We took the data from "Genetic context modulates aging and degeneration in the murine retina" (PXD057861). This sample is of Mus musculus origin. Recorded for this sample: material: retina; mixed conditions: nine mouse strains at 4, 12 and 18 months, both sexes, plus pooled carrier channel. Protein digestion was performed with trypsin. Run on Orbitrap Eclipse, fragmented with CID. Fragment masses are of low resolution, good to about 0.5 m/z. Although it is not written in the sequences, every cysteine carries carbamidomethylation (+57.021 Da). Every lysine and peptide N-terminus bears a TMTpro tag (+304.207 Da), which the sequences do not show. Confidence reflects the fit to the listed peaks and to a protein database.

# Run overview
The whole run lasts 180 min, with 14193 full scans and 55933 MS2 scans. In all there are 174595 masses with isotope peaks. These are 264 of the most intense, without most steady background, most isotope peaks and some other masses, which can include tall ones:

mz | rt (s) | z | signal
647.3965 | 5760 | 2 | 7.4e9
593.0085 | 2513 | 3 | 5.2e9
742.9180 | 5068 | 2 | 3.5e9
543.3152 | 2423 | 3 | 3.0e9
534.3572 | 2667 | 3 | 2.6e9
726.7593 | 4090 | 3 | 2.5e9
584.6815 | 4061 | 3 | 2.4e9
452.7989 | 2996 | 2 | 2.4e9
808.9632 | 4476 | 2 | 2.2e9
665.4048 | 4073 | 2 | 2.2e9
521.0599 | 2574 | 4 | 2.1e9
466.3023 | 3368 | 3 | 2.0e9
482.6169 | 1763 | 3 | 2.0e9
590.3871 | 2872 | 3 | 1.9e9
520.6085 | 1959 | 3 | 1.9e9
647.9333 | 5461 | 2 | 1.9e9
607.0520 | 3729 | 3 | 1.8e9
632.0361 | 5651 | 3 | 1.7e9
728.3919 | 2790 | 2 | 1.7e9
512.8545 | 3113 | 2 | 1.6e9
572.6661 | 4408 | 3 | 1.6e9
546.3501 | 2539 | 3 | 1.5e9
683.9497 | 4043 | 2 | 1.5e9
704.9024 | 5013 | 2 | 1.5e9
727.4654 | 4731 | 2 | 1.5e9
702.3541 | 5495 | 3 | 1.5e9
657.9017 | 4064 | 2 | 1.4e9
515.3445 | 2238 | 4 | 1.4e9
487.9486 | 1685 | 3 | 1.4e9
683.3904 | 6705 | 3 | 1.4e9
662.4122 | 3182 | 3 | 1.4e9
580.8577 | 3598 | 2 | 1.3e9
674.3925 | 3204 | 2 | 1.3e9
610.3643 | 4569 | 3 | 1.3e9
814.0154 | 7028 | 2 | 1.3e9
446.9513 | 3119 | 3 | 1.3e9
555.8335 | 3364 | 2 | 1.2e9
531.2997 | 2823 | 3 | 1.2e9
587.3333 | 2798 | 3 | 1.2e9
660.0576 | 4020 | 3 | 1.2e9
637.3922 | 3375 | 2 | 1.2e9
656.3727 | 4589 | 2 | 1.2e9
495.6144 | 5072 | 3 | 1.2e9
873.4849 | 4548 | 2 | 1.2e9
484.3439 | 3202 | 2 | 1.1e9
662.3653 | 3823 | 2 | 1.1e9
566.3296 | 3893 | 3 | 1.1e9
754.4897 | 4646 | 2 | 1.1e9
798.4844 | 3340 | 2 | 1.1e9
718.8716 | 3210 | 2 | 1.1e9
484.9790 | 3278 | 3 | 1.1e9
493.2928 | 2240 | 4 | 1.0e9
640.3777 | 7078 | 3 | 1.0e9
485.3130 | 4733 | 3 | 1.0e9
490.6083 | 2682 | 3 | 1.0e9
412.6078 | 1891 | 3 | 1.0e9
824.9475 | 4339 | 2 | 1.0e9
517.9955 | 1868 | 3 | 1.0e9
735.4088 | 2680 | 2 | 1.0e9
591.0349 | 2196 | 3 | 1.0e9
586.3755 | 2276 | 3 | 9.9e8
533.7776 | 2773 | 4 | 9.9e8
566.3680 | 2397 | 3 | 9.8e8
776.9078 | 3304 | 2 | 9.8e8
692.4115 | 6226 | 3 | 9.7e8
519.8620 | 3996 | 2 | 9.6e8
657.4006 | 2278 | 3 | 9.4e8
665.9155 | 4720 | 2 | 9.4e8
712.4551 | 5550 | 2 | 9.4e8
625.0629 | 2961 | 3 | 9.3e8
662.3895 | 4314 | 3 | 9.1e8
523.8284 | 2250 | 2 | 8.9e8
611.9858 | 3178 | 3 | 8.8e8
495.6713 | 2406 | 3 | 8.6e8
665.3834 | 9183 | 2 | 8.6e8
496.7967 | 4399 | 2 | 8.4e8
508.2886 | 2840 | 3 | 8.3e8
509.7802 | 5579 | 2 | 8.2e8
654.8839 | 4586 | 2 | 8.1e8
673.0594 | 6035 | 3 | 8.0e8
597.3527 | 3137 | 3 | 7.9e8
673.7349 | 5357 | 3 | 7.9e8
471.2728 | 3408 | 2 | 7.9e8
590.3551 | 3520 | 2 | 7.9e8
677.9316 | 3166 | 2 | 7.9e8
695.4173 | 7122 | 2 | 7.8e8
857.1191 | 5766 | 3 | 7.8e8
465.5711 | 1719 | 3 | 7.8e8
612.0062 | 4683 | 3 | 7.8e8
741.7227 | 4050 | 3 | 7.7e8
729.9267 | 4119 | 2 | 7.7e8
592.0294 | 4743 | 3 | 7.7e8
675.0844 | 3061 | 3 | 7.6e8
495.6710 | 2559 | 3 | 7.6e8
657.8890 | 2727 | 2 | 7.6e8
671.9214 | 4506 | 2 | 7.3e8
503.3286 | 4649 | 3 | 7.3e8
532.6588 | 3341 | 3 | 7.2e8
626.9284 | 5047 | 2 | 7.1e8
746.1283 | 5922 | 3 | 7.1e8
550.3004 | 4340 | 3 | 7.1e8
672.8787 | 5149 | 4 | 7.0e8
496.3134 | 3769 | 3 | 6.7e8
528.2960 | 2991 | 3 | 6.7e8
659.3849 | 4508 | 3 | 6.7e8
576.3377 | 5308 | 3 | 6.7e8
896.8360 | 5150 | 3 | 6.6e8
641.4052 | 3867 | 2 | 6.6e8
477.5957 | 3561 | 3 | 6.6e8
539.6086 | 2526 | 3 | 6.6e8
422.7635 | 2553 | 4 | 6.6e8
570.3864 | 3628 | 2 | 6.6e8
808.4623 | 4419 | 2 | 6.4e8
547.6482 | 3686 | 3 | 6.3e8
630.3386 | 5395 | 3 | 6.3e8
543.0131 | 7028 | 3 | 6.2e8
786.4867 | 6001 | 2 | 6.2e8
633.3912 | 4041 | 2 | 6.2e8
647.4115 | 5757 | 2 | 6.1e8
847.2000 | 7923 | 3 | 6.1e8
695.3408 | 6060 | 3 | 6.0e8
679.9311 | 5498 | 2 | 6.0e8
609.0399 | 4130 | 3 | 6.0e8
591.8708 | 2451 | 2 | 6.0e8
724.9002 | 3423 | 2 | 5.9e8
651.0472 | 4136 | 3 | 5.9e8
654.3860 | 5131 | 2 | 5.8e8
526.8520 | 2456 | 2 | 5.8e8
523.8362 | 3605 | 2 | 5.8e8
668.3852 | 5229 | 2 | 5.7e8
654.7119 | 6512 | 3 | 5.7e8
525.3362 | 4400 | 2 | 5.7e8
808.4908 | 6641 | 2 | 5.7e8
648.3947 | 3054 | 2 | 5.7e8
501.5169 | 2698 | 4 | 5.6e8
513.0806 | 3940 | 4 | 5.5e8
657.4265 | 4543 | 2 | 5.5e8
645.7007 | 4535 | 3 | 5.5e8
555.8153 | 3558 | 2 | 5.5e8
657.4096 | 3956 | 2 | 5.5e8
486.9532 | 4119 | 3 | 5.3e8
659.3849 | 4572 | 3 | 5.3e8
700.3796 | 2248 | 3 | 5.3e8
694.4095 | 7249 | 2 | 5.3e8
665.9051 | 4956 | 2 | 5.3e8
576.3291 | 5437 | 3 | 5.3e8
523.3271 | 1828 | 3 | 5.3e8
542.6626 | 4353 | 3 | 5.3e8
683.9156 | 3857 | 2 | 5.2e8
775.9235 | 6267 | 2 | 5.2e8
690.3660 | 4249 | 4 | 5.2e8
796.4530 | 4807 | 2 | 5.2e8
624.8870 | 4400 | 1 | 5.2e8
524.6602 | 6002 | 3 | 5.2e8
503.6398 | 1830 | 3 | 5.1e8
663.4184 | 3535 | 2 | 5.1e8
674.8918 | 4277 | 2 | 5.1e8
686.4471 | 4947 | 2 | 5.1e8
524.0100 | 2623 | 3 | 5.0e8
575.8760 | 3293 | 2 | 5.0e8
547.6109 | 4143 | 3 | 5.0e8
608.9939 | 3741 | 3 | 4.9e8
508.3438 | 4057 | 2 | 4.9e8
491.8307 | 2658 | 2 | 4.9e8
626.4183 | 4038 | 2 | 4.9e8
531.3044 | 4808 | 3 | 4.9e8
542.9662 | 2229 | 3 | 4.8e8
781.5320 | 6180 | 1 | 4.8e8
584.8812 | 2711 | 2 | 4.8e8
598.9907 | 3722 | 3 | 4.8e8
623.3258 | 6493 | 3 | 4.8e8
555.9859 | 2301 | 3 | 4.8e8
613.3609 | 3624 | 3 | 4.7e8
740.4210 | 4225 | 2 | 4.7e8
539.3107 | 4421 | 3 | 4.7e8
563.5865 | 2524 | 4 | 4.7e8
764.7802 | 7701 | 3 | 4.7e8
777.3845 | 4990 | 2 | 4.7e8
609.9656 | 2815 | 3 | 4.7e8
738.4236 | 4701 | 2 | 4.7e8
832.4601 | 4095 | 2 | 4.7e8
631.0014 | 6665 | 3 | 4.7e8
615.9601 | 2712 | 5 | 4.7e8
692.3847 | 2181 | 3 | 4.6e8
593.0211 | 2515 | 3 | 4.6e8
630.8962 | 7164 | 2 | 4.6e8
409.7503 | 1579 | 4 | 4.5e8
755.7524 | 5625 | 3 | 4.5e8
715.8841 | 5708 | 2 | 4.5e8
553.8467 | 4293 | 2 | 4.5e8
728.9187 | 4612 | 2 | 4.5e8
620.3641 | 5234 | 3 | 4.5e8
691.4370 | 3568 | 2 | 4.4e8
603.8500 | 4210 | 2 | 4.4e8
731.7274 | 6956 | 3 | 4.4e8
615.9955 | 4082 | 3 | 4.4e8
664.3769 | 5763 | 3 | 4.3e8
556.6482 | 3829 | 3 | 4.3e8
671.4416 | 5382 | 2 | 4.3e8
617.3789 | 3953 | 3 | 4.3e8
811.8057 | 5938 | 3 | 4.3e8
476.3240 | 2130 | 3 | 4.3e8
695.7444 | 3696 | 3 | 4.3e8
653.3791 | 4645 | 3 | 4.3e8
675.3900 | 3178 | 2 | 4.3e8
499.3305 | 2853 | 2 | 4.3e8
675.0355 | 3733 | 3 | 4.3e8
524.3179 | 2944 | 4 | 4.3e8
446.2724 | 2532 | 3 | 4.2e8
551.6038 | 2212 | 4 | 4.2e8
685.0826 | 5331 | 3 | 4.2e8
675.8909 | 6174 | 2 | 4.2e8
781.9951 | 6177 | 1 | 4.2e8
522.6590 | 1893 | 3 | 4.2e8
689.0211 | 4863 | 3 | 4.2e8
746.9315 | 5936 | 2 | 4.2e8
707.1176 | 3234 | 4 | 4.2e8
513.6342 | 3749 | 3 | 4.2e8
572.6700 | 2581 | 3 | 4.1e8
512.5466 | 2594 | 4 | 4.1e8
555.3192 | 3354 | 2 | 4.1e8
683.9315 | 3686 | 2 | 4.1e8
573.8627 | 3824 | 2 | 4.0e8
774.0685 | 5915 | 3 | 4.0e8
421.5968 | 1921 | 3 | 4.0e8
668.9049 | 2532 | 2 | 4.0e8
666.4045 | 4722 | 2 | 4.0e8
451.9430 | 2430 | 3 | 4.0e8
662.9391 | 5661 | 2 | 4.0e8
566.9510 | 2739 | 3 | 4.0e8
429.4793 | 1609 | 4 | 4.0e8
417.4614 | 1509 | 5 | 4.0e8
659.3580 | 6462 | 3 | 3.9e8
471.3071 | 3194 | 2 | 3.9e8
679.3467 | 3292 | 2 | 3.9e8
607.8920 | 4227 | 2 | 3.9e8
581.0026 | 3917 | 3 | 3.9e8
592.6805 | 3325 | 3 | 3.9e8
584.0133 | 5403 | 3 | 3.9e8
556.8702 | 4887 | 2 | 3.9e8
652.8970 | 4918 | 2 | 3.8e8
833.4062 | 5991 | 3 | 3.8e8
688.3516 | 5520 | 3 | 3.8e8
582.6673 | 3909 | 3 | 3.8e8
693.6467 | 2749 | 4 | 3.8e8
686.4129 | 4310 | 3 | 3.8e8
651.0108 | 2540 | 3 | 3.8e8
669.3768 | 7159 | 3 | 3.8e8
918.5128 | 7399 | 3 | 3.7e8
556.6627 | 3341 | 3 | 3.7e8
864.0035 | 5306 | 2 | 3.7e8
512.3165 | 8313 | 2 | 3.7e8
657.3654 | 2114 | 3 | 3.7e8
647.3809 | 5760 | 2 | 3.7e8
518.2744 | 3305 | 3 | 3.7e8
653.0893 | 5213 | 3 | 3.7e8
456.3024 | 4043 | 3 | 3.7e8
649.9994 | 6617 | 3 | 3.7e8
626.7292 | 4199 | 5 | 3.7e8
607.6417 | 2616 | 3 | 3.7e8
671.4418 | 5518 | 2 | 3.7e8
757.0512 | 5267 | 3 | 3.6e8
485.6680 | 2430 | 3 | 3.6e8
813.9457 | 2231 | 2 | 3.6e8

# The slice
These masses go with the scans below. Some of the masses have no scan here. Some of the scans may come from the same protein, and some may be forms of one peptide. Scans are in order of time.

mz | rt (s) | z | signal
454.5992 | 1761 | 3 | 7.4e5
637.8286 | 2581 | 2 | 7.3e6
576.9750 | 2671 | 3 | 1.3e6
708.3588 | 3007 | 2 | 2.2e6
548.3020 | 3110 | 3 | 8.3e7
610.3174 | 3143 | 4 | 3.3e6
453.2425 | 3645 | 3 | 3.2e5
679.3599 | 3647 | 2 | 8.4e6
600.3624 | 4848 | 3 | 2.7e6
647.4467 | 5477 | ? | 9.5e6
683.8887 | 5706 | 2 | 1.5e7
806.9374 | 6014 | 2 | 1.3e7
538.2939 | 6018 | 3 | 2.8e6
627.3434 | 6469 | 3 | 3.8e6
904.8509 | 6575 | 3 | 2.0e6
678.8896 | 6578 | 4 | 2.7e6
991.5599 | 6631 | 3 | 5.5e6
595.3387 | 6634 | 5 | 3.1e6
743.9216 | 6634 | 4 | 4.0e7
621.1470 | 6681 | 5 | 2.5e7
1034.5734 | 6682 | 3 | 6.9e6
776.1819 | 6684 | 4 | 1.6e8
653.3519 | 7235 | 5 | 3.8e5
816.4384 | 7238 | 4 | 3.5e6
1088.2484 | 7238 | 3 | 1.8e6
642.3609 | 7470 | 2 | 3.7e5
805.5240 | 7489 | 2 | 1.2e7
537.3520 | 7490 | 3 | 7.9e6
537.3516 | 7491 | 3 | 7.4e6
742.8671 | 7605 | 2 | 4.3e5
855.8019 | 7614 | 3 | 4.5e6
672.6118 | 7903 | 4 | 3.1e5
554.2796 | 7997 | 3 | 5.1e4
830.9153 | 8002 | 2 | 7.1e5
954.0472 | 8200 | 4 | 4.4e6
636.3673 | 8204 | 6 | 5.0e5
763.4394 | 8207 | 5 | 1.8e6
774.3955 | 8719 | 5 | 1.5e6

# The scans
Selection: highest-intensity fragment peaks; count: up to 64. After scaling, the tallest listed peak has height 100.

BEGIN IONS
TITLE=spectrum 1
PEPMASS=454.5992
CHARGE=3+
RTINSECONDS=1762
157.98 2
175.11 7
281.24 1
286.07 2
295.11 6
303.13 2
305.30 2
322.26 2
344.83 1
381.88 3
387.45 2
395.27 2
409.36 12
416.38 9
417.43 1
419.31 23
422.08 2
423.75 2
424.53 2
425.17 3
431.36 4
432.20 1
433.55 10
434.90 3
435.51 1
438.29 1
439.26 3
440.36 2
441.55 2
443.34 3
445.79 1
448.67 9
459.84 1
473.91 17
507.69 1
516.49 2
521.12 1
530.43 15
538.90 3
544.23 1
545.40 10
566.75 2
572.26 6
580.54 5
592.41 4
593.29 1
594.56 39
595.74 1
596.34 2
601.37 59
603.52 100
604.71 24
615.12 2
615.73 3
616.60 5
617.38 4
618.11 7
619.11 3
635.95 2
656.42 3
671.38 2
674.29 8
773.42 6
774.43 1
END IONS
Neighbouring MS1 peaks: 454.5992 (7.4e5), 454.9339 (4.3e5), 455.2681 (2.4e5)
Identified fragments: y1 +R 175.11 | y3 +LQ 416.38 | y4 +E 545.40 | y5 +E 674.29 | y6 +V 773.42 | y6^2+ 387.45 | b1 +Q 433.55 | b4^2+ +RVE 409.36 | b5^2+ +E 473.91 | b6^2+ +L 530.43 | b7^2+ +Q 594.56 | precursor-18^3+ 448.67 | y3 isotope 417.43 | y6 isotope 774.43
Proposed peptides:
1. QRVEELQR	95%
2. QRVEEQLR	5%
Source protein: Oxysterol-binding protein-related protein 6 (Osbpl6, Q8BXR9)

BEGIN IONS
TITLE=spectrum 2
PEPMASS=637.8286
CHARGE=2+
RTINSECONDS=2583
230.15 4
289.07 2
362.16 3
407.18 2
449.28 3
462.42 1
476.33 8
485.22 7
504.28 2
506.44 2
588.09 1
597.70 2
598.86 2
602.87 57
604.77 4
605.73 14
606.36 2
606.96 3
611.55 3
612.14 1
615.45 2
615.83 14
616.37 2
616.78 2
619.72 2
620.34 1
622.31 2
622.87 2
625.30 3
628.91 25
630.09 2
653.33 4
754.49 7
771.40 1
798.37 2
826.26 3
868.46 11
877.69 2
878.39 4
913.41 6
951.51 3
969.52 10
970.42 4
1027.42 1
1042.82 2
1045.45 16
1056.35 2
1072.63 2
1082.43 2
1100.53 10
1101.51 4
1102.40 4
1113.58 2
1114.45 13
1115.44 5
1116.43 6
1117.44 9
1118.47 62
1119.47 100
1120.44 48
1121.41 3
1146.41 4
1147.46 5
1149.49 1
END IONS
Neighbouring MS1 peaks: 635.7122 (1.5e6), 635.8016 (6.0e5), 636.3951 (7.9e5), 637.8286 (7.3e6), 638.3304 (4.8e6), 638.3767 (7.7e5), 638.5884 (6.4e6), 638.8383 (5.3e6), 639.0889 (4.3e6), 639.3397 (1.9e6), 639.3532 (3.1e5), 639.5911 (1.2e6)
Identified fragments: y3 +TMR 407.18 | y8 913.41 | b1 +G 362.16 | b2 +S 449.28 | b4 +GF 653.33 | b5 +T 754.49 | b6 +N 868.46 | b7 +T 969.52 | b8 +M 1100.53 | y2-17 289.07 | b7-18 951.51 | a8 1072.63 | precursor-18^2+ 628.91 | b7 isotope 970.42 | b8 isotope 1101.51
Proposed peptides:
1. GSGFTNTMR	99%
Source protein: Pyruvate kinase PKM (Pkm, P52480)

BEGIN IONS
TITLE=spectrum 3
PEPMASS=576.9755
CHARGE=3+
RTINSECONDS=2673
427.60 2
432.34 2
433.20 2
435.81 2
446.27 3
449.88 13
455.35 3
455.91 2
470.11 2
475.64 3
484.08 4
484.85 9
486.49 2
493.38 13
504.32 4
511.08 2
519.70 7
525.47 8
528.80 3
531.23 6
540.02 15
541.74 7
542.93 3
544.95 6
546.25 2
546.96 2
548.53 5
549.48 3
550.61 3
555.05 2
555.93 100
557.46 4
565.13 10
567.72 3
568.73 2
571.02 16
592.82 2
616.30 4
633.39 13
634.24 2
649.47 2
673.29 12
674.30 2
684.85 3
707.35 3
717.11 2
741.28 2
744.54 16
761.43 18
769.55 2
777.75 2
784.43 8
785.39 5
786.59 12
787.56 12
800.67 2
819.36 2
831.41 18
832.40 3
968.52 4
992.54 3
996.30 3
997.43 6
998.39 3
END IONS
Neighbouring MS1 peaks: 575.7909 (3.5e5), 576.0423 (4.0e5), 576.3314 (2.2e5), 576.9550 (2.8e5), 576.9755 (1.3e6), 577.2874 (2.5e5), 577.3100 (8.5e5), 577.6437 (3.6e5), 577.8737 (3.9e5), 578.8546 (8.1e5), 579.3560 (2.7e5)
Identified fragments: y5 616.30 | y6 +G 673.29 | y7 +A 744.54 | y8 +S 831.41 | y9 +H 968.52 | y9^2+ 484.85 | b3 +AGA 504.32 | b4 +E 633.39 | b5 +Q 761.43 | b6^2+ +H 449.88 | b7^2+ +S 493.38 | b8^2+ +A 528.80 | b10^2+ +GA 592.82 | b12^2+ +IA 684.85 | precursor-18^3+ 571.02 | b4 isotope 634.24 | y6 isotope 674.30 | y8 isotope 832.40
Proposed peptides:
1. AGAEQHSAGAIAWR	99%
Source protein: Signal-induced proliferation-associated 1-like protein 3 (Sipa1l3, G3X9J0)

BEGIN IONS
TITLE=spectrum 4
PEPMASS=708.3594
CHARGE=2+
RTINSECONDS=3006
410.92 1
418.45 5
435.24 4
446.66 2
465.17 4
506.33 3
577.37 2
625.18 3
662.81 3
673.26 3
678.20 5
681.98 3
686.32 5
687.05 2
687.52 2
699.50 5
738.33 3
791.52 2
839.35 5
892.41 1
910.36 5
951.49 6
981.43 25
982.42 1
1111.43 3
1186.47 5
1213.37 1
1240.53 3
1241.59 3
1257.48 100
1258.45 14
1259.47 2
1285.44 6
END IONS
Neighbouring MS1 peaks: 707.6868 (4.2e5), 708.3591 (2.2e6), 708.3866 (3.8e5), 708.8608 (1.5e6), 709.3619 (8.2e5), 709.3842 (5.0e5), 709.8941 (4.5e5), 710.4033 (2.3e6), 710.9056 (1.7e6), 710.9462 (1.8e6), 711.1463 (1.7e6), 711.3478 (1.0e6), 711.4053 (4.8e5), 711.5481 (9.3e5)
Identified fragments: y3 +PYR 435.24 | y4 +A 506.33 | y5 +A 577.37 | y6 +T 678.20 | y7 +I 791.52 | y8 +C 951.49 | b1 +C 465.17 | b2 +C 625.18 | b3 +I 738.33 | b4 +T 839.35 | b5 +A 910.36 | b6 +A 981.43 | b8 +PY 1241.59 | b5-18 892.41 | precursor-18^2+ 699.50 | b6 isotope 982.42
Proposed peptides:
1. CCITAAPYR	99%

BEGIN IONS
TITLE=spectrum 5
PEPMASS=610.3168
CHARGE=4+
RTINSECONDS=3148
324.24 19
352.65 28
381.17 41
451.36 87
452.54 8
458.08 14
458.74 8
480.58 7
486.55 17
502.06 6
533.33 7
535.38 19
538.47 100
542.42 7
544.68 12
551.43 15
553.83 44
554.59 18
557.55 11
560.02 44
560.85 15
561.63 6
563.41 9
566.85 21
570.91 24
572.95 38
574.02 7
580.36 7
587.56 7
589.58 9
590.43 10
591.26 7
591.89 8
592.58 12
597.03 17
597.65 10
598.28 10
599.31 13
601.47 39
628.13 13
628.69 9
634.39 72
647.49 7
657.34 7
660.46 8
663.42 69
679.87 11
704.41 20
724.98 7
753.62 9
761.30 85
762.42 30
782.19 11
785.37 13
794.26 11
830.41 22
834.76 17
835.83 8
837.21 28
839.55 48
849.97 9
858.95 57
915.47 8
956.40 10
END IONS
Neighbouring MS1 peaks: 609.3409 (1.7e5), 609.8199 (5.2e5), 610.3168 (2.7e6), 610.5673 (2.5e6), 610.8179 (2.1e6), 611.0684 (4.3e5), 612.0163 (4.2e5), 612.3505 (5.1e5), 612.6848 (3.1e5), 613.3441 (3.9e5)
Identified fragments: y1 +K 451.36 | y2 +S 538.47 | y13^2+ 839.55 | b4 533.33 | b5 +G 590.43 | b6 +G 647.49 | b7 +G 704.41 | b8 +G 761.30 | b12^2+ 551.43 | b14^2+ +QE 679.87 | b17^2+ +TQE 858.95 | y10-18^2+ 724.98 | b12-18^2+ 542.42 | y1 isotope 452.54
Proposed peptides:
1. GGGGGGGGPGGEQETQELASK	90%
Source protein: Transcriptional regulator protein Pur-beta (Purb, O35295)

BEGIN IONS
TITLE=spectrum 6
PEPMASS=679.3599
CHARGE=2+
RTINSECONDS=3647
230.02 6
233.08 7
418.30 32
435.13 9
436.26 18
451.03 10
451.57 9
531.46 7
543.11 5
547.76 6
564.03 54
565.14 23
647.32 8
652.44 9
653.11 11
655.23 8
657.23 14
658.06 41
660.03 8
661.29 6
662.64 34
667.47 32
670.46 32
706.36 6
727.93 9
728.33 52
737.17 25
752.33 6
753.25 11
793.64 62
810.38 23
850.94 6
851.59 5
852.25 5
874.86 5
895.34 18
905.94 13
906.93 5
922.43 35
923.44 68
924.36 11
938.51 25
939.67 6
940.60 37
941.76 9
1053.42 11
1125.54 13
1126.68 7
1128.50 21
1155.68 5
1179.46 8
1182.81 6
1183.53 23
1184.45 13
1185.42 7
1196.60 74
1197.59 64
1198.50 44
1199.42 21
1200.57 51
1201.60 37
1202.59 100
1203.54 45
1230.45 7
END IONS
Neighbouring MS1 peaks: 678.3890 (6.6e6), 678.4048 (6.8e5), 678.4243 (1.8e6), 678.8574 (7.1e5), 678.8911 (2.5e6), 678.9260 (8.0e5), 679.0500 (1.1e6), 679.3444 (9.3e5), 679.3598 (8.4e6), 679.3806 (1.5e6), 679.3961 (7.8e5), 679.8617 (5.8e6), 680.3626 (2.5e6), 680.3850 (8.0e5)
Identified fragments: y3 +PYR 435.13 | y6 +TGL 706.36 | y8 +ES 922.43 | b1 +M 436.26 | b3 +ES 652.44 | b4 +T 753.25 | b5 +G 810.38 | b6 +L 923.44 | b8 +PY 1183.53 | precursor-18^2+ 670.46 | b6 isotope 924.36 | b8 isotope 1184.45
Proposed peptides:
1. MESTGLPYR	99%
Source protein: Retinal guanylyl cyclase 1 (Gucy2e, P52785) (or a close relative)

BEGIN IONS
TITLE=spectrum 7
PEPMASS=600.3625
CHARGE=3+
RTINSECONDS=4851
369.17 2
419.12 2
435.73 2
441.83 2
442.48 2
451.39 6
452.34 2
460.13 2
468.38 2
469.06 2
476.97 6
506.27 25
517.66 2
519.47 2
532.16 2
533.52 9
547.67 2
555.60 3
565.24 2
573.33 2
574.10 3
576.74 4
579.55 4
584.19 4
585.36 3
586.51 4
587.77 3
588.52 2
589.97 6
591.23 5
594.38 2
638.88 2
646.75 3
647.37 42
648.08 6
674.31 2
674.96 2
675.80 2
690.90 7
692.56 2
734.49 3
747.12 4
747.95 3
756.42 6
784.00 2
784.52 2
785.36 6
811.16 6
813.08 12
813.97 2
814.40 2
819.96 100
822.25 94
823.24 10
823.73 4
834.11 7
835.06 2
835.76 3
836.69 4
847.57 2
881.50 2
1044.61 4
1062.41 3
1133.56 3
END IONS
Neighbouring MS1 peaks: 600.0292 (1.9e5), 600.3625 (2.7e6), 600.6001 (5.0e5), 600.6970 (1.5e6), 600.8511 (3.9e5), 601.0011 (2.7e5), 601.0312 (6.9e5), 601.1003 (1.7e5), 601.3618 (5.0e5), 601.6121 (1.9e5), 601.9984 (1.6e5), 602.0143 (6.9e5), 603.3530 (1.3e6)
Identified fragments: y3 +MLR 419.12 | y4 +S 506.27 | y6 +ID 734.49 | y9 +TNI 1062.41 | b4^2+ 533.52 | b5^2+ +I 589.97 | b6^2+ +D 647.37 | b7^2+ +S 690.90 | b8^2+ +M 756.42 | b9^2+ +L 813.08
Proposed peptides:
1. KTNIIDSMLR	99%
Source protein: Retinal guanylyl cyclase 1 (Gucy2e, P52785) (or a close relative)

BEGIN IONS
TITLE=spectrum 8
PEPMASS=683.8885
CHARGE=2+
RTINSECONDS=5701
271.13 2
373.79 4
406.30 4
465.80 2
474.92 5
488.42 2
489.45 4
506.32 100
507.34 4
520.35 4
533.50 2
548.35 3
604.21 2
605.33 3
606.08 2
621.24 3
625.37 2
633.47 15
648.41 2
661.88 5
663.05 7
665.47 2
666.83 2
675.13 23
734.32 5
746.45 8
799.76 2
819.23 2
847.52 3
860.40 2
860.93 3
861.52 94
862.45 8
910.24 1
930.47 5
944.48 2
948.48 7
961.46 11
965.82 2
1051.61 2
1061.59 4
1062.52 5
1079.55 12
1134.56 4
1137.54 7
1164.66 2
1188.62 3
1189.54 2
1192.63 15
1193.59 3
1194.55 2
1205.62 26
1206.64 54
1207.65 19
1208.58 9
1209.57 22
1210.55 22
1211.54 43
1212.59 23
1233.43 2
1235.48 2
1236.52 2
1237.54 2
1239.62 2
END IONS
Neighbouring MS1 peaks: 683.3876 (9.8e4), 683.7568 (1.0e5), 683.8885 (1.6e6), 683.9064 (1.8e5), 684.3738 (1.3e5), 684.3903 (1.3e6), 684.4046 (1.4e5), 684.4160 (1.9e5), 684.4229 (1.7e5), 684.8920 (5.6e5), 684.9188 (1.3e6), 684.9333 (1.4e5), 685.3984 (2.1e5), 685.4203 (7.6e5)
Identified fragments: y4 506.32 | y5 +D 621.24 | y6 +I 734.32 | y7 +I 847.52 | y8 +N 961.46 | b1 +T 406.30 | b2 +N 520.35 | b3 +I 633.47 | b4 +I 746.45 | b5 +D 861.52 | b6 +S 948.48 | b7 +M 1079.55 | b8 +L 1192.63 | y2-17 271.13 | y8-17 944.48 | b6-18 930.47 | b7-18 1061.59 | b7-17 1062.52 | a3 605.33 | precursor-18^2+ 675.13 | y4 isotope 507.34 | b5 isotope 862.45 | b8 isotope 1193.59
Proposed peptides:
1. TNIIDSMLR	99%
Source protein: Retinal guanylyl cyclase 1 (Gucy2e, P52785) (or a close relative)

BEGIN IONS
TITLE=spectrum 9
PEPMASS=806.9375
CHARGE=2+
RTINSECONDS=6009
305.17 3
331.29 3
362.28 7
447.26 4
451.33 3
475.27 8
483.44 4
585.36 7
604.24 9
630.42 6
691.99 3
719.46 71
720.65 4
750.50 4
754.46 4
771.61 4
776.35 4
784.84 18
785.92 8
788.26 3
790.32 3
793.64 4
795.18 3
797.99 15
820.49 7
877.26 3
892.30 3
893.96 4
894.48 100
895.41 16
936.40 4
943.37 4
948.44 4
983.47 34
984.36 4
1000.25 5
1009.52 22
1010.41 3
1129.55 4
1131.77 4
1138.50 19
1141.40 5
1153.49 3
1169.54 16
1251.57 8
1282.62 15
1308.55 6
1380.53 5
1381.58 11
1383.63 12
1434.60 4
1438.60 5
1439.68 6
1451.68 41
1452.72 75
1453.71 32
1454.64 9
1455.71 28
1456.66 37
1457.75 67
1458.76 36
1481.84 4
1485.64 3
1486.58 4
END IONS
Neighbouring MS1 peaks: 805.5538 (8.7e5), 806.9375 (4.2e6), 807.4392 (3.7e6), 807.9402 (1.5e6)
Identified fragments: y3 +VGR 331.29 | y5 +WL 630.42 | y7 +TY 894.48 | y8 +D 1009.52 | y9 +E 1138.50 | y10 +I 1251.57 | b1 +G 362.28 | b2 +I 475.27 | b3 +E 604.24 | b4 +D 719.46 | b5 +T 820.49 | b6 +Y 983.47 | b7 +W 1169.54 | b8 +L 1282.62 | b9 +V 1381.58 | b10 +G 1438.60 | y6-17 776.35 | a2 447.26 | precursor-18^2+ 797.99 | b4 isotope 720.65 | y7 isotope 895.41 | b6 isotope 984.36 | y8 isotope 1010.41
Proposed peptides:
1. GIEDTYWLVGR	99%
Source protein: Retinal guanylyl cyclase 1 (Gucy2e, P52785)

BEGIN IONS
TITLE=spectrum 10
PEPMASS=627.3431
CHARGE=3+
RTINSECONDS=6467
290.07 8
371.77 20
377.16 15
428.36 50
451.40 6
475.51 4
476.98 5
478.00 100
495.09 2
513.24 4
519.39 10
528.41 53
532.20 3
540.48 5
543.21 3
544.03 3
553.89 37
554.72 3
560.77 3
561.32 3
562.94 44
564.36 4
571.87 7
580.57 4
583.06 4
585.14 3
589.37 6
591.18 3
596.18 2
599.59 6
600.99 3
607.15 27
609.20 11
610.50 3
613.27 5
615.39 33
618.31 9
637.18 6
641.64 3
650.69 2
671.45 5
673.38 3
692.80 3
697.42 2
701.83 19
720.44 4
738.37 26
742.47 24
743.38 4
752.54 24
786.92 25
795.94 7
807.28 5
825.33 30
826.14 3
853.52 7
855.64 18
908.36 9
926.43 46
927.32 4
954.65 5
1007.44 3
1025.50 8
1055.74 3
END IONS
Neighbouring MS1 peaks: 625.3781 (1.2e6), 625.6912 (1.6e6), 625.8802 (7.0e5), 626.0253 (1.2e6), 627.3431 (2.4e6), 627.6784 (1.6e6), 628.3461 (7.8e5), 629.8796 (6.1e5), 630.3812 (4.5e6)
Identified fragments: y2 +DR 290.07 | y3 +S 377.16 | y5 +ET 607.15 | y6 +M 738.37 | y7 +S 825.33 | y8 +T 926.43 | y9 +V 1025.50 | y9^2+ 513.24 | b2 +GL 475.51 | b4 +PV 671.45 | b5 +A 742.47 | b5^2+ 371.77 | b6 +L 855.64 | b6^2+ 428.36 | b7 +V 954.65 | b8 +T 1055.74 | b8^2+ 528.41 | b9^2+ +S 571.87 | b11^2+ +ME 701.83 | b12^2+ +T 752.54 | b13^2+ +S 795.94 | y8-18 908.36 | b8-18^2+ 519.39 | b9-18^2+ 562.94 | b13-18^2+ 786.92 | b7^2+ or y4 478.00 | b5 isotope 743.38 | y7 isotope 826.14 | y8 isotope 927.32
Proposed peptides:
1. GLPVALVTSMETSDR	99%
Source protein: Retinal guanylyl cyclase 1 (Gucy2e, P52785)

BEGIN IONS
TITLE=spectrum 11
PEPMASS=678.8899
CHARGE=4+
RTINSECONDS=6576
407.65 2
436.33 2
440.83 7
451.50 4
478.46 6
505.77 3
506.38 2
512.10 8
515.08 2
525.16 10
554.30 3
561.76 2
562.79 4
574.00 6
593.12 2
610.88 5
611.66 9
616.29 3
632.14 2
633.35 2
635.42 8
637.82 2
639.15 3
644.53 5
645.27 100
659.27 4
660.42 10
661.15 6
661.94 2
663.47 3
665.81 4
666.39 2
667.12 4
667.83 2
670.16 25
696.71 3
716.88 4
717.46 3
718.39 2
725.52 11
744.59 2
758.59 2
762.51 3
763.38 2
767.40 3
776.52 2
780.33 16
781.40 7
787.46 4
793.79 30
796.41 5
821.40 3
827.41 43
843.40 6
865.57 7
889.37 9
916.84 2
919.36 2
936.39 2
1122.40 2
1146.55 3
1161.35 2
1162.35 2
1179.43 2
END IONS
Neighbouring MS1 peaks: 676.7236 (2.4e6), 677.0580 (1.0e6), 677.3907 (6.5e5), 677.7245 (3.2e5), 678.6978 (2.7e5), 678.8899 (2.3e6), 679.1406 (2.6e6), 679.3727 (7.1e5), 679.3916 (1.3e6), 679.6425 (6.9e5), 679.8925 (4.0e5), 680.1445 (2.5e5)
Identified fragments: y8 780.33 | y9 +R 936.39 | b7^2+ 660.42 | b11^2+ 889.37 | b12^3+ +R 645.27 | b15^3+ +PGS 725.52 | b17^3+ +GF 793.79 | b18^3+ +T 827.41 | b2-18 776.52 | y8 isotope 781.40
Proposed peptides:
1. KGDVVIVLTGWRPGSGFTNT	99%
Source protein: Pyruvate kinase PKM (Pkm, P52480)

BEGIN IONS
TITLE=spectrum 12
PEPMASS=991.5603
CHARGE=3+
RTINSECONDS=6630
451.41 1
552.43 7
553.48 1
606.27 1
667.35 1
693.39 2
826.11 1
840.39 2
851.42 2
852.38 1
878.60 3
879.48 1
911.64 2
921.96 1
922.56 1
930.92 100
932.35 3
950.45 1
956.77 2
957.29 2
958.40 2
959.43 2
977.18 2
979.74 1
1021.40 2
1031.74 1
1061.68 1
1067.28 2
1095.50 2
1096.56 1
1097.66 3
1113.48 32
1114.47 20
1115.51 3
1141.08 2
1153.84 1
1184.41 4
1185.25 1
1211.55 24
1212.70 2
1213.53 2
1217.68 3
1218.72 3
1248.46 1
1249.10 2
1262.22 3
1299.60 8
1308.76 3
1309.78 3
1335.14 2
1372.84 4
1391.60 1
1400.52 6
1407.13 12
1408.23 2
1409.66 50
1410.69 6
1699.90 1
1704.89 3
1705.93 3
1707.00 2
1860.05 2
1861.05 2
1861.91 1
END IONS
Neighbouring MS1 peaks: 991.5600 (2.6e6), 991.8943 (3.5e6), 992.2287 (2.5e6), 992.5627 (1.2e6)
Identified fragments: y2 +TK 552.43 | y9 1217.68 | y14^2+ 930.92 | y19^2+ 1184.41 | y21^2+ +TE 1299.60 | b6 911.64 | b8 +SD 1113.48 | b13^2+ 878.60 | b20^2+ 1211.55 | y2 isotope 553.48 | b8 isotope 1114.47 | y9 isotope 1218.72
Proposed peptides:
1. ATESFASDPILYRPVAVALDTK	99%
Source protein: Pyruvate kinase PKM (Pkm, P52480)

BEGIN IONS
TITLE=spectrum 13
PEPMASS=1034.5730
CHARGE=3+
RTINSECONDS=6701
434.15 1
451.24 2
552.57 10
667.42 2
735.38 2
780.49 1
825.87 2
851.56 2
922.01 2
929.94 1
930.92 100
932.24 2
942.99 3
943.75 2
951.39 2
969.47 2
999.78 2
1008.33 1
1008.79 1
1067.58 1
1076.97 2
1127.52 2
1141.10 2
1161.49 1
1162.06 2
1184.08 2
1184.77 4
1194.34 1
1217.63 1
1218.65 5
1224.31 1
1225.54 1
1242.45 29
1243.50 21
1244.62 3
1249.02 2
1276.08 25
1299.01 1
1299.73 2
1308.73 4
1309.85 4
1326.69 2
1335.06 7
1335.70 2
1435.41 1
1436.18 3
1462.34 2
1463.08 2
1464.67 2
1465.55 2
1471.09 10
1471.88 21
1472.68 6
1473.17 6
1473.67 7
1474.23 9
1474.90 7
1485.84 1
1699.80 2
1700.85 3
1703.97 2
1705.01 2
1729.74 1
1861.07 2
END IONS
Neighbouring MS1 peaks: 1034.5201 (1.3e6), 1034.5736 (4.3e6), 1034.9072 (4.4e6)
Against scan 12, the neutral mass is about 129.04 Da heavier. Recurring here: scan 12's y2 and y14^2+. Moved by the same mass, divided by the ion's charge: that scan's b8 to 1242.45 (b9 here), b13^2+ to 942.99 (b14^2+ here), b20^2+ to 1276.08 (b21^2+ here).
Identified fragments: y1 +K 451.24 | y2 +T 552.57 | y14^2+ 930.92 | y22^2+ 1335.06 | b4 735.38 | b9 1242.45 | b14^2+ 942.99 | b17^2+ +PVA 1076.97 | b19^2+ +VA 1162.06 | b20^2+ +L 1218.65 | b21^2+ +D 1276.08 | b6-18 951.39 | b9 isotope 1243.50
Proposed peptides:
1. EATESFASDPILYRPVAVALDTK	99%
Source protein: Pyruvate kinase PKM (Pkm, P52480)

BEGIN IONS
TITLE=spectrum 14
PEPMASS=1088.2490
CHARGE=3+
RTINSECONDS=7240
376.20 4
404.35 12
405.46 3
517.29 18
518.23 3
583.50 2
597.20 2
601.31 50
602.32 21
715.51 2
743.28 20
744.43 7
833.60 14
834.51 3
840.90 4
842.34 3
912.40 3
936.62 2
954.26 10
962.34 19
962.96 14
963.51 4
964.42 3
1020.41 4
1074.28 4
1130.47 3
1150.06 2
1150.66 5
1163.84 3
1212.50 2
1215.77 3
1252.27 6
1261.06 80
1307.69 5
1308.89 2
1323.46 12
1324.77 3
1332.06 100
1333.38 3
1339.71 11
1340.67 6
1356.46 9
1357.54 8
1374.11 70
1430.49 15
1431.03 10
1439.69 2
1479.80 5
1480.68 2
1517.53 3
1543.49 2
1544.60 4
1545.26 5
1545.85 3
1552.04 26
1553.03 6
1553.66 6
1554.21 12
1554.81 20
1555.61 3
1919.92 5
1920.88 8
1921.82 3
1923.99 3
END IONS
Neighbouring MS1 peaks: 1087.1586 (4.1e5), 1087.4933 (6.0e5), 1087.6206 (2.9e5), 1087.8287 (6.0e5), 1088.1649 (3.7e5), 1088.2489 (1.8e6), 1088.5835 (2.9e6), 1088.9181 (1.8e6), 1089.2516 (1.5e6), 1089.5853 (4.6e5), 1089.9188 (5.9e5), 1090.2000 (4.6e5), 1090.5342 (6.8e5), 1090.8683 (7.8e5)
Identified fragments: y5 601.31 | y11 1324.77 | y16 1923.99 | y16^2+ 962.34 | y20^2+ 1163.84 | y22^2+ +PP 1261.06 | y22^3+ 840.90 | y24^2+ +PE 1374.11 | y25^2+ +L 1430.49 | b1 +V 404.35 | b2 +L 517.29 | b4 +PE 743.28 | b10 1339.71 | b21^2+ 1332.06 | y11-17 1307.69 | y13-17 1479.80 | b15-18 1920.88 | b17-18^2+ 1074.28 | a1 376.20 | a4 715.51 | b1 isotope 405.46 | b2 isotope 518.23 | y5 isotope 602.32 | b4 isotope 744.43 | b10 isotope 1340.67 | y13-17 isotope 1480.68 | b15-18 isotope 1921.82
Proposed peptides:
1. VLPEPPSAEDQLWTAPELLRDPSLER	90%
Source protein: Retinal guanylyl cyclase 1 (Gucy2e, P52785)

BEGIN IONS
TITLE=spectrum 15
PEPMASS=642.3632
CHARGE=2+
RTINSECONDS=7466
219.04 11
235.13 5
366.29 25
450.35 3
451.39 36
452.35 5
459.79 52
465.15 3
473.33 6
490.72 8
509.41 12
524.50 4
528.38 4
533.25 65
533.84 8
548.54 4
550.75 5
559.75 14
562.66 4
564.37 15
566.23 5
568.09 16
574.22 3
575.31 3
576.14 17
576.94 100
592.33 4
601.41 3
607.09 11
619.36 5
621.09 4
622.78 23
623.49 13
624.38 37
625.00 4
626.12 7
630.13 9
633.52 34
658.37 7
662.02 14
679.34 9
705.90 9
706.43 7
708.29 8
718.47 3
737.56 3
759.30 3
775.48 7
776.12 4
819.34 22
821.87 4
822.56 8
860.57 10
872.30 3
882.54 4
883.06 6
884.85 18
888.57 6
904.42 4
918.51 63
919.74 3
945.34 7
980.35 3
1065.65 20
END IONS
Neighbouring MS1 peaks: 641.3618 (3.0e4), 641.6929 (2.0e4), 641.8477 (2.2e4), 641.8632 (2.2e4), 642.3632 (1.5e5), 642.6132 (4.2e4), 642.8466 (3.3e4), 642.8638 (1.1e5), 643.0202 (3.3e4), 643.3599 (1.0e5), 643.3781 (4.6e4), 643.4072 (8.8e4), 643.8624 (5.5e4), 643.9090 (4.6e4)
Identified fragments: y2 +SL 219.04 | y3 +F 366.29 | y4 +V 465.15 | y7 +AGD 708.29 | b3 +GTL 576.14 | b6 +AGD 819.34 | b7 +V 918.51 | b8 +F 1065.65 | y9-18 904.42 | precursor-18^2+ 633.52
Proposed peptides:
1. GTLAGDVFSL	99%
Source protein: Retinal guanylyl cyclase 1 (Gucy2e, P52785)

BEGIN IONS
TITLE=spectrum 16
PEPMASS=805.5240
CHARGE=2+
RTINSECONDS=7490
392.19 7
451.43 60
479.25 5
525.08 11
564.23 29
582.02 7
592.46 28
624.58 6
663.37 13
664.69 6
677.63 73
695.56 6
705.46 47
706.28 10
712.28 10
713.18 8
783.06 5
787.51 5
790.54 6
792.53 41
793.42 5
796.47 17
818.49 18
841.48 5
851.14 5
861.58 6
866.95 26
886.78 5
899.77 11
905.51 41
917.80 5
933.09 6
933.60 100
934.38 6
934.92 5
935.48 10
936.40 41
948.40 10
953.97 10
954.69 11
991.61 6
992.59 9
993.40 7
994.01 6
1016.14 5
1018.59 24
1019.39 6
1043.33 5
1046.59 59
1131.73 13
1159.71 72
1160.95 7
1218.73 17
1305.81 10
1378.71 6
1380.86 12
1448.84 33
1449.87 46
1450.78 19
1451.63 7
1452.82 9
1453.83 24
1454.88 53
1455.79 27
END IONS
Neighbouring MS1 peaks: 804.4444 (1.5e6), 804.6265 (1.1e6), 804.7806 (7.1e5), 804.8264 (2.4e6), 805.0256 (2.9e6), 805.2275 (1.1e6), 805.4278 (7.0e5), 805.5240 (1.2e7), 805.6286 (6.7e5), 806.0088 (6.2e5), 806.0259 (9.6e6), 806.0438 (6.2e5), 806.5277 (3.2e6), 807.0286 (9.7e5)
Identified fragments: y1 +K 451.43 | y3 +LI 677.63 | y4 +D 792.53 | y5 +L 905.51 | y6 +L 1018.59 | y7 +L 1131.73 | y8 +S 1218.73 | b1 +S 392.19 | b2 +S 479.25 | b3 +L 592.46 | b4 +L 705.46 | b5 +L 818.49 | b6 +D 933.60 | b7 +L 1046.59 | b8 +I 1159.71 | a5 790.54 | y2 or a3 564.23 | precursor-18^2+ 796.47 | b4 isotope 706.28 | y4 isotope 793.42
Proposed peptides:
1. SSLLLDLIK	99%
Source protein: Retinal guanylyl cyclase 1 (Gucy2e, P52785) (or a close relative)

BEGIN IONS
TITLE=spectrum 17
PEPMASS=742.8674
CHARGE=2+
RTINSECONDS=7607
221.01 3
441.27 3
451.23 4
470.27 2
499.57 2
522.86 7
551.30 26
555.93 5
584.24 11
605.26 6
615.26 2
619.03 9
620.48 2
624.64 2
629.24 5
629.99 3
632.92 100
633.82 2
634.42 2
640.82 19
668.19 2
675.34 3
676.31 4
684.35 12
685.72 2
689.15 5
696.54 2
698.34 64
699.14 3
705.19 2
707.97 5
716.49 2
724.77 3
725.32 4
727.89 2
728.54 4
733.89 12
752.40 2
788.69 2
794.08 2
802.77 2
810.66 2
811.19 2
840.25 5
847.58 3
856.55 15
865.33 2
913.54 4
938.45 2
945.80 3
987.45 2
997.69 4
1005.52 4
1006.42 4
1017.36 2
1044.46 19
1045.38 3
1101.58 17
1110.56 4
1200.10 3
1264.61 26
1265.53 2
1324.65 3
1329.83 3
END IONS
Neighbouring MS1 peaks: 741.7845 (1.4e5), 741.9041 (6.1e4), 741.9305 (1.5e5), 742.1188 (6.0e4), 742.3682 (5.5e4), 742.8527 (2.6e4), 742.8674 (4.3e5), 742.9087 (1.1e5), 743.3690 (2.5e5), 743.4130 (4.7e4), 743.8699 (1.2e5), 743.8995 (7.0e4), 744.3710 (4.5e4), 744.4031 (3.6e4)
Identified fragments: y2 +MA 221.01 | y4 +GY 441.27 | y6 +GM 629.24 | y9 +FLQ 1017.36 | b2 +YF 615.26 | b3 +L 728.54 | b4 +Q 856.55 | b5 +G 913.54 | b6 +M 1044.46 | b7 +G 1101.58 | b8 +Y 1264.61 | precursor-18^2+ 733.89 | b6 isotope 1045.38 | b8 isotope 1265.53
Proposed peptides:
1. YFLQGMGYMA	99%
Source protein: Protein NDRG2 (Ndrg2, Q9QYG0)

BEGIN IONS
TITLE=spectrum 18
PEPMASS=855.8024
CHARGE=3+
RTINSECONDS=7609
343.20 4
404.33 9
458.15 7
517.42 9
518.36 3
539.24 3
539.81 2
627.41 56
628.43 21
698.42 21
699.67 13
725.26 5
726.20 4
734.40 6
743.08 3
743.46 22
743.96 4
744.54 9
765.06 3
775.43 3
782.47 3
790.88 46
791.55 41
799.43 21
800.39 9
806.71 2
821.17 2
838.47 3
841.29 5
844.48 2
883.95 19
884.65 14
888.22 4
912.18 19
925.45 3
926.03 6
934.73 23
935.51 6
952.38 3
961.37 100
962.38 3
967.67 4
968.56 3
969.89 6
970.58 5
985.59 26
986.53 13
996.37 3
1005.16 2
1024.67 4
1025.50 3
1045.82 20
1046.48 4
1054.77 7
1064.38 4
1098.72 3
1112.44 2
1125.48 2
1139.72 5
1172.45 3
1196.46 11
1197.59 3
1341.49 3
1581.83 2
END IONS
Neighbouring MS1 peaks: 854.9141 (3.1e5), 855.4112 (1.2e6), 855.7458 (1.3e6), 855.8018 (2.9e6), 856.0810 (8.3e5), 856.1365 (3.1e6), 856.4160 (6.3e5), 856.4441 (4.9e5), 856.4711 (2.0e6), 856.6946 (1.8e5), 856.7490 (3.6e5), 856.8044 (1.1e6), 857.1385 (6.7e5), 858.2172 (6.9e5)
Compared with scan 14, this peptide measures about 697.34 Da lighter. The peaks in common include scan 14's b1, b2 and b4. Moved by the same mass, divided by the ion's charge: that scan's y11 to 627.41 (y5 here), y22^2+ to 912.18 (y16^2+ here).
Identified fragments: y5 627.41 | y6 +A 698.42 | y7 +T 799.43 | y8 +W 985.59 | y9 +L 1098.72 | y16^2+ 912.18 | b1 +V 404.33 | b2 +L 517.42 | b4 +PE 743.46 | b7 +PPS 1024.67 | b11^2+ 734.40 | b12^2+ +L 790.88 | b13^2+ +W 883.95 | b14^2+ +T 934.73 | b18^2+ 1139.72 | b19^2+ +L 1196.46 | b15-18^2+ 961.37 | b2 isotope 518.36 | y5 isotope 628.43 | y7 isotope 800.39 | y8 isotope 986.53 | b7 isotope 1025.50
Proposed peptides:
1. VLPEPPSAEDQLWTAPELLR	99%
Source protein: Retinal guanylyl cyclase 1 (Gucy2e, P52785)

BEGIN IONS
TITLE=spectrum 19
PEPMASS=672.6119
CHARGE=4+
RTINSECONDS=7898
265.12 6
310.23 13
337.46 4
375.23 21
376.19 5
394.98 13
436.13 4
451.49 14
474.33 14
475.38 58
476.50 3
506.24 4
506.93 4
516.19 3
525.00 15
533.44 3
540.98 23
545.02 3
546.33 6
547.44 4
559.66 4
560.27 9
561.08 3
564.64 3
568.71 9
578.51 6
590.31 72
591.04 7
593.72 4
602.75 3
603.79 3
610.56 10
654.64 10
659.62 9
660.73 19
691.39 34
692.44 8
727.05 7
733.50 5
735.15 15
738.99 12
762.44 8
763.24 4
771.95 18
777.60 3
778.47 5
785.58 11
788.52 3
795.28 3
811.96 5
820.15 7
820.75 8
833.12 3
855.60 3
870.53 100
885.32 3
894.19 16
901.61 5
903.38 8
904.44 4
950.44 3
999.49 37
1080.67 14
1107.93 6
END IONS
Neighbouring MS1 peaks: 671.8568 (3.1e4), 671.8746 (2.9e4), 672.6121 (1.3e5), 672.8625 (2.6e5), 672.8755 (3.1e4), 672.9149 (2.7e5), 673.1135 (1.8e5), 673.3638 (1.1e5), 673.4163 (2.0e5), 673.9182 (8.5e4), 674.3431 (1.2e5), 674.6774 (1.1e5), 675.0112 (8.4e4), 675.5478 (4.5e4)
Identified fragments: y3 +SLR 375.23 | y4 +V 474.33 | y8 903.38 | y11^2+ +TSQ 610.56 | y13^2+ +FV 733.50 | y15^2+ +SS 820.75 | y16^2+ +F 894.19 | y18^2+ +PI 999.49 | b3 +SVS 578.51 | b4 +L 691.39 | b6 +PI 901.61 | b6^2+ 451.49 | b7^2+ +F 525.00 | b11^2+ 735.15 | b12^2+ +T 785.58 | y7^2+ or b5^2+ 394.98 | b3-18 or y10^2+ 560.27 | y6 or y12^2+ 659.62 | y3 isotope 376.19 | b4 isotope 692.44 | y8 isotope 904.44
Proposed peptides:
1. SVSLPIFSSFVTSQDENAVSLR	99%
Source protein: Ribosomal L1 domain-containing protein 1 (Rsl1d1, Q8BVY0)

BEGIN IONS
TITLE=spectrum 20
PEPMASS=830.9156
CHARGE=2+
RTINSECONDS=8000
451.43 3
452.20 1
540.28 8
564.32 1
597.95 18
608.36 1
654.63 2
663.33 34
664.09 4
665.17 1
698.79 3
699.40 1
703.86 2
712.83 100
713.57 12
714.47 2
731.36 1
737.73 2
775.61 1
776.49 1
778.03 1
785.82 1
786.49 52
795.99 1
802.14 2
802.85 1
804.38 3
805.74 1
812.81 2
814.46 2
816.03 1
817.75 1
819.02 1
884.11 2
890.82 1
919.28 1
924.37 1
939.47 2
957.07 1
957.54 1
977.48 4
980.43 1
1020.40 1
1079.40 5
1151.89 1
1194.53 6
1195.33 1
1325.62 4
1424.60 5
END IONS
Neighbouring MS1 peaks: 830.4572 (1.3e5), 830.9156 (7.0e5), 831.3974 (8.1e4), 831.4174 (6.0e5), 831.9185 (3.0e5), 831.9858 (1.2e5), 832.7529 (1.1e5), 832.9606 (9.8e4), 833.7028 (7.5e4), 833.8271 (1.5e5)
Identified fragments: b7 1079.40 | b8 +D 1194.53 | b8^2+ 597.95 | b9 +M 1325.62 | b10 +V 1424.60
Proposed peptides:
1. FGVEQDVDMVFA	99%
Source protein: Pyruvate kinase PKM (Pkm, P52480)

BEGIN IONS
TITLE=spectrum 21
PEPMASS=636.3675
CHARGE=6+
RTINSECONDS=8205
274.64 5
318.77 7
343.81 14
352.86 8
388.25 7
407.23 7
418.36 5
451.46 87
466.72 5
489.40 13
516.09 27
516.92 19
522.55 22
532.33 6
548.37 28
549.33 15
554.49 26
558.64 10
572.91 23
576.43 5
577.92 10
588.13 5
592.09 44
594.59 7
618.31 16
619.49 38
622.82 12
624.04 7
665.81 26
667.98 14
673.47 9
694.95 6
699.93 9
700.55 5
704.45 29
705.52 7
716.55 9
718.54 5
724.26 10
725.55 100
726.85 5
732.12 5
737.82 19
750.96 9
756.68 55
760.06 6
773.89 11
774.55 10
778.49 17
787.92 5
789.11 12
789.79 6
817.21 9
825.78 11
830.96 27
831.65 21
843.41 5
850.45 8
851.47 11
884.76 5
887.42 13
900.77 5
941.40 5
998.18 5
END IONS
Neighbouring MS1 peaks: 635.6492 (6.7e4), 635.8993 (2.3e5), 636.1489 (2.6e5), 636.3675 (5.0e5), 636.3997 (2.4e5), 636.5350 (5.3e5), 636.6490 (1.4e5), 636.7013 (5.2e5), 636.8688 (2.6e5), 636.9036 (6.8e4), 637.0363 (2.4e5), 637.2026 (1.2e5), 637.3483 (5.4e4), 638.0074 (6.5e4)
Identified fragments: y1 +K 451.46 | y2 +A 522.55 | y3^2+ +N 318.77 | y10^2+ 725.55 | y12^2+ +LK 998.18 | y15^3+ +GAS 737.82 | y16^3+ +G 756.68 | b1 +L 418.36 | b2 +A 489.40 | b3 +S 576.43 | b4 +Q 704.45 | b14^2+ 830.96 | y3-17 619.49 | a3 548.37 | b4 isotope 705.52
Proposed peptides:
1. LASQPDVDGFLVGGASLKPEFVDIINAK	99%
Source protein: Triosephosphate isomerase (Tpi1, P17751)

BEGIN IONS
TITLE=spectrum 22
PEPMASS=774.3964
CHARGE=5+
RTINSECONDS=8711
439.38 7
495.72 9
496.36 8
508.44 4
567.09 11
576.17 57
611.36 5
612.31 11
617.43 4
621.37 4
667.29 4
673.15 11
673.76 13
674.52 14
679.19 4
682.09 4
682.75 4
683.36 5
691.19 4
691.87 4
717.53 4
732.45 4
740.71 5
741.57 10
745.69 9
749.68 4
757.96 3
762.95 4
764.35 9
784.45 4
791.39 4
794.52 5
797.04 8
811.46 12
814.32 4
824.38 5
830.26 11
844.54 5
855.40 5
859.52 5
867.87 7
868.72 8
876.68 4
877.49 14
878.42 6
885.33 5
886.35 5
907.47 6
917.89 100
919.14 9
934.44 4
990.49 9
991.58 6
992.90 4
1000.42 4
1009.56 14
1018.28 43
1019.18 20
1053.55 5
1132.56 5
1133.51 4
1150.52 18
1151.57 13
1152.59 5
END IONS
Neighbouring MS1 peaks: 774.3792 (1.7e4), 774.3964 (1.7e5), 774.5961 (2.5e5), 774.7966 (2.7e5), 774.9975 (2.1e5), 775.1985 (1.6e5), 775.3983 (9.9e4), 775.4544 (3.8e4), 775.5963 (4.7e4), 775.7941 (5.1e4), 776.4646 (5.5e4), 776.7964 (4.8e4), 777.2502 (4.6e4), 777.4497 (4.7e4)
Identified fragments: y5 621.37 | y6 +Y 784.45 | y7 +A 855.40 | y9 +PT 1053.55 | y19^2+ 1018.28 | b4 764.35 | b5 +L 877.49 | b6 +I 990.49 | b6^2+ 495.72 | b14^2+ 917.89 | y10^2+ or b7^2+ 576.17 | y10 or b7 1150.52 | b5 isotope 878.42 | b6 isotope 991.58
Proposed peptides:
1. CLGELICTLNAANVPAGTEVVCAPPTAYIDFAR	90%
Source protein: Triosephosphate isomerase (Tpi1, P17751)

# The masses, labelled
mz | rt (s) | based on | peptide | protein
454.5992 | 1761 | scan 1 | QRVEELQR | Osbpl6
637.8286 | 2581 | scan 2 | GSGFTNTMR | Pkm
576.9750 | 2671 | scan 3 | AGAEQHSAGAIAWR | Sipa1l3
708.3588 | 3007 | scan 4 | CCITAAPYR | -
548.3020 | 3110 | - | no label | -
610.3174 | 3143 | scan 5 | GGGGGGGGPGGEQETQELASK | Purb
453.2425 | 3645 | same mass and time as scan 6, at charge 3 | MESTGLPYR | Gucy2e (or a close relative)
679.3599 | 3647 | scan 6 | MESTGLPYR | Gucy2e (or a close relative)
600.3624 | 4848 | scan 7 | KTNIIDSMLR | Gucy2e (or a close relative)
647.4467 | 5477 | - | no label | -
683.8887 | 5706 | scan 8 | TNIIDSMLR | Gucy2e (or a close relative)
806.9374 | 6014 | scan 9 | GIEDTYWLVGR | Gucy2e
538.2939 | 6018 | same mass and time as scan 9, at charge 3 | GIEDTYWLVGR | Gucy2e
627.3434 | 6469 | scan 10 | GLPVALVTSMETSDR | Gucy2e
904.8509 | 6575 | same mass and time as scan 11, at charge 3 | KGDVVIVLTGWRPGSGFTNT | Pkm
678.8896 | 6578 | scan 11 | KGDVVIVLTGWRPGSGFTNT | Pkm
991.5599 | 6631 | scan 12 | ATESFASDPILYRPVAVALDTK | Pkm
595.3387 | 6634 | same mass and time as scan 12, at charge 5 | ATESFASDPILYRPVAVALDTK | Pkm
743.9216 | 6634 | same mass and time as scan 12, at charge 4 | ATESFASDPILYRPVAVALDTK | Pkm
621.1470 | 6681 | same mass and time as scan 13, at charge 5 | EATESFASDPILYRPVAVALDTK | Pkm
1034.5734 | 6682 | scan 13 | EATESFASDPILYRPVAVALDTK | Pkm
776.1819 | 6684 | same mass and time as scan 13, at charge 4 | EATESFASDPILYRPVAVALDTK | Pkm
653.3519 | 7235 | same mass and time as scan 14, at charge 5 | VLPEPPSAEDQLWTAPELLRDPSLER | Gucy2e
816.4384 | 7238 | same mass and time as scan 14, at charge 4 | VLPEPPSAEDQLWTAPELLRDPSLER | Gucy2e
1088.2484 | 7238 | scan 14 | VLPEPPSAEDQLWTAPELLRDPSLER | Gucy2e
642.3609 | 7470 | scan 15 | GTLAGDVFSL | Gucy2e
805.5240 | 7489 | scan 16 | SSLLLDLIK | Gucy2e (or a close relative)
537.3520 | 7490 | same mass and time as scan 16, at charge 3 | SSLLLDLIK | Gucy2e (or a close relative)
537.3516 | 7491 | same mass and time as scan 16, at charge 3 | SSLLLDLIK | Gucy2e (or a close relative)
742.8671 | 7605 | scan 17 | YFLQGMGYMA | Ndrg2
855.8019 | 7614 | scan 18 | VLPEPPSAEDQLWTAPELLR | Gucy2e
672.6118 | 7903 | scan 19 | SVSLPIFSSFVTSQDENAVSLR | Rsl1d1
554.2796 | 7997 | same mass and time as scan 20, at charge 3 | FGVEQDVDMVFA | Pkm
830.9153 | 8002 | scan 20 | FGVEQDVDMVFA | Pkm
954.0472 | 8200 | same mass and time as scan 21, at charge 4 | LASQPDVDGFLVGGASLKPEFVDIINAK | Tpi1
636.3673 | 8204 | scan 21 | LASQPDVDGFLVGGASLKPEFVDIINAK | Tpi1
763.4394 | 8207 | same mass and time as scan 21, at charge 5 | LASQPDVDGFLVGGASLKPEFVDIINAK | Tpi1
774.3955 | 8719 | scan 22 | CLGELICTLNAANVPAGTEVVCAPPTAYIDFAR | Tpi1

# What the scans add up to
- Scans 2, 11, 12, 13 and 20: 5 peptides of Pyruvate kinase PKM (Pkm, P52480). These scans cover residues 93-115, 231-242 and 505-526 of its 531 residues.
- Scans 6, 7, 8, 9, 10, 14, 15, 16 and 18: 9 peptides of Retinal guanylyl cyclase 1 (Gucy2e, P52785). These scans cover residues 212-226, 647-655, 699-724, 726-735, 816-825, 1012-1020 and 1052-1062 of its 1108 residues. 4 of the peptides could also come from a close relative.
- Scans 21 and 22: 2 peptides of Triosephosphate isomerase (Tpi1, P17751). These scans cover residues 21-53 and 221-248 of its 249 residues.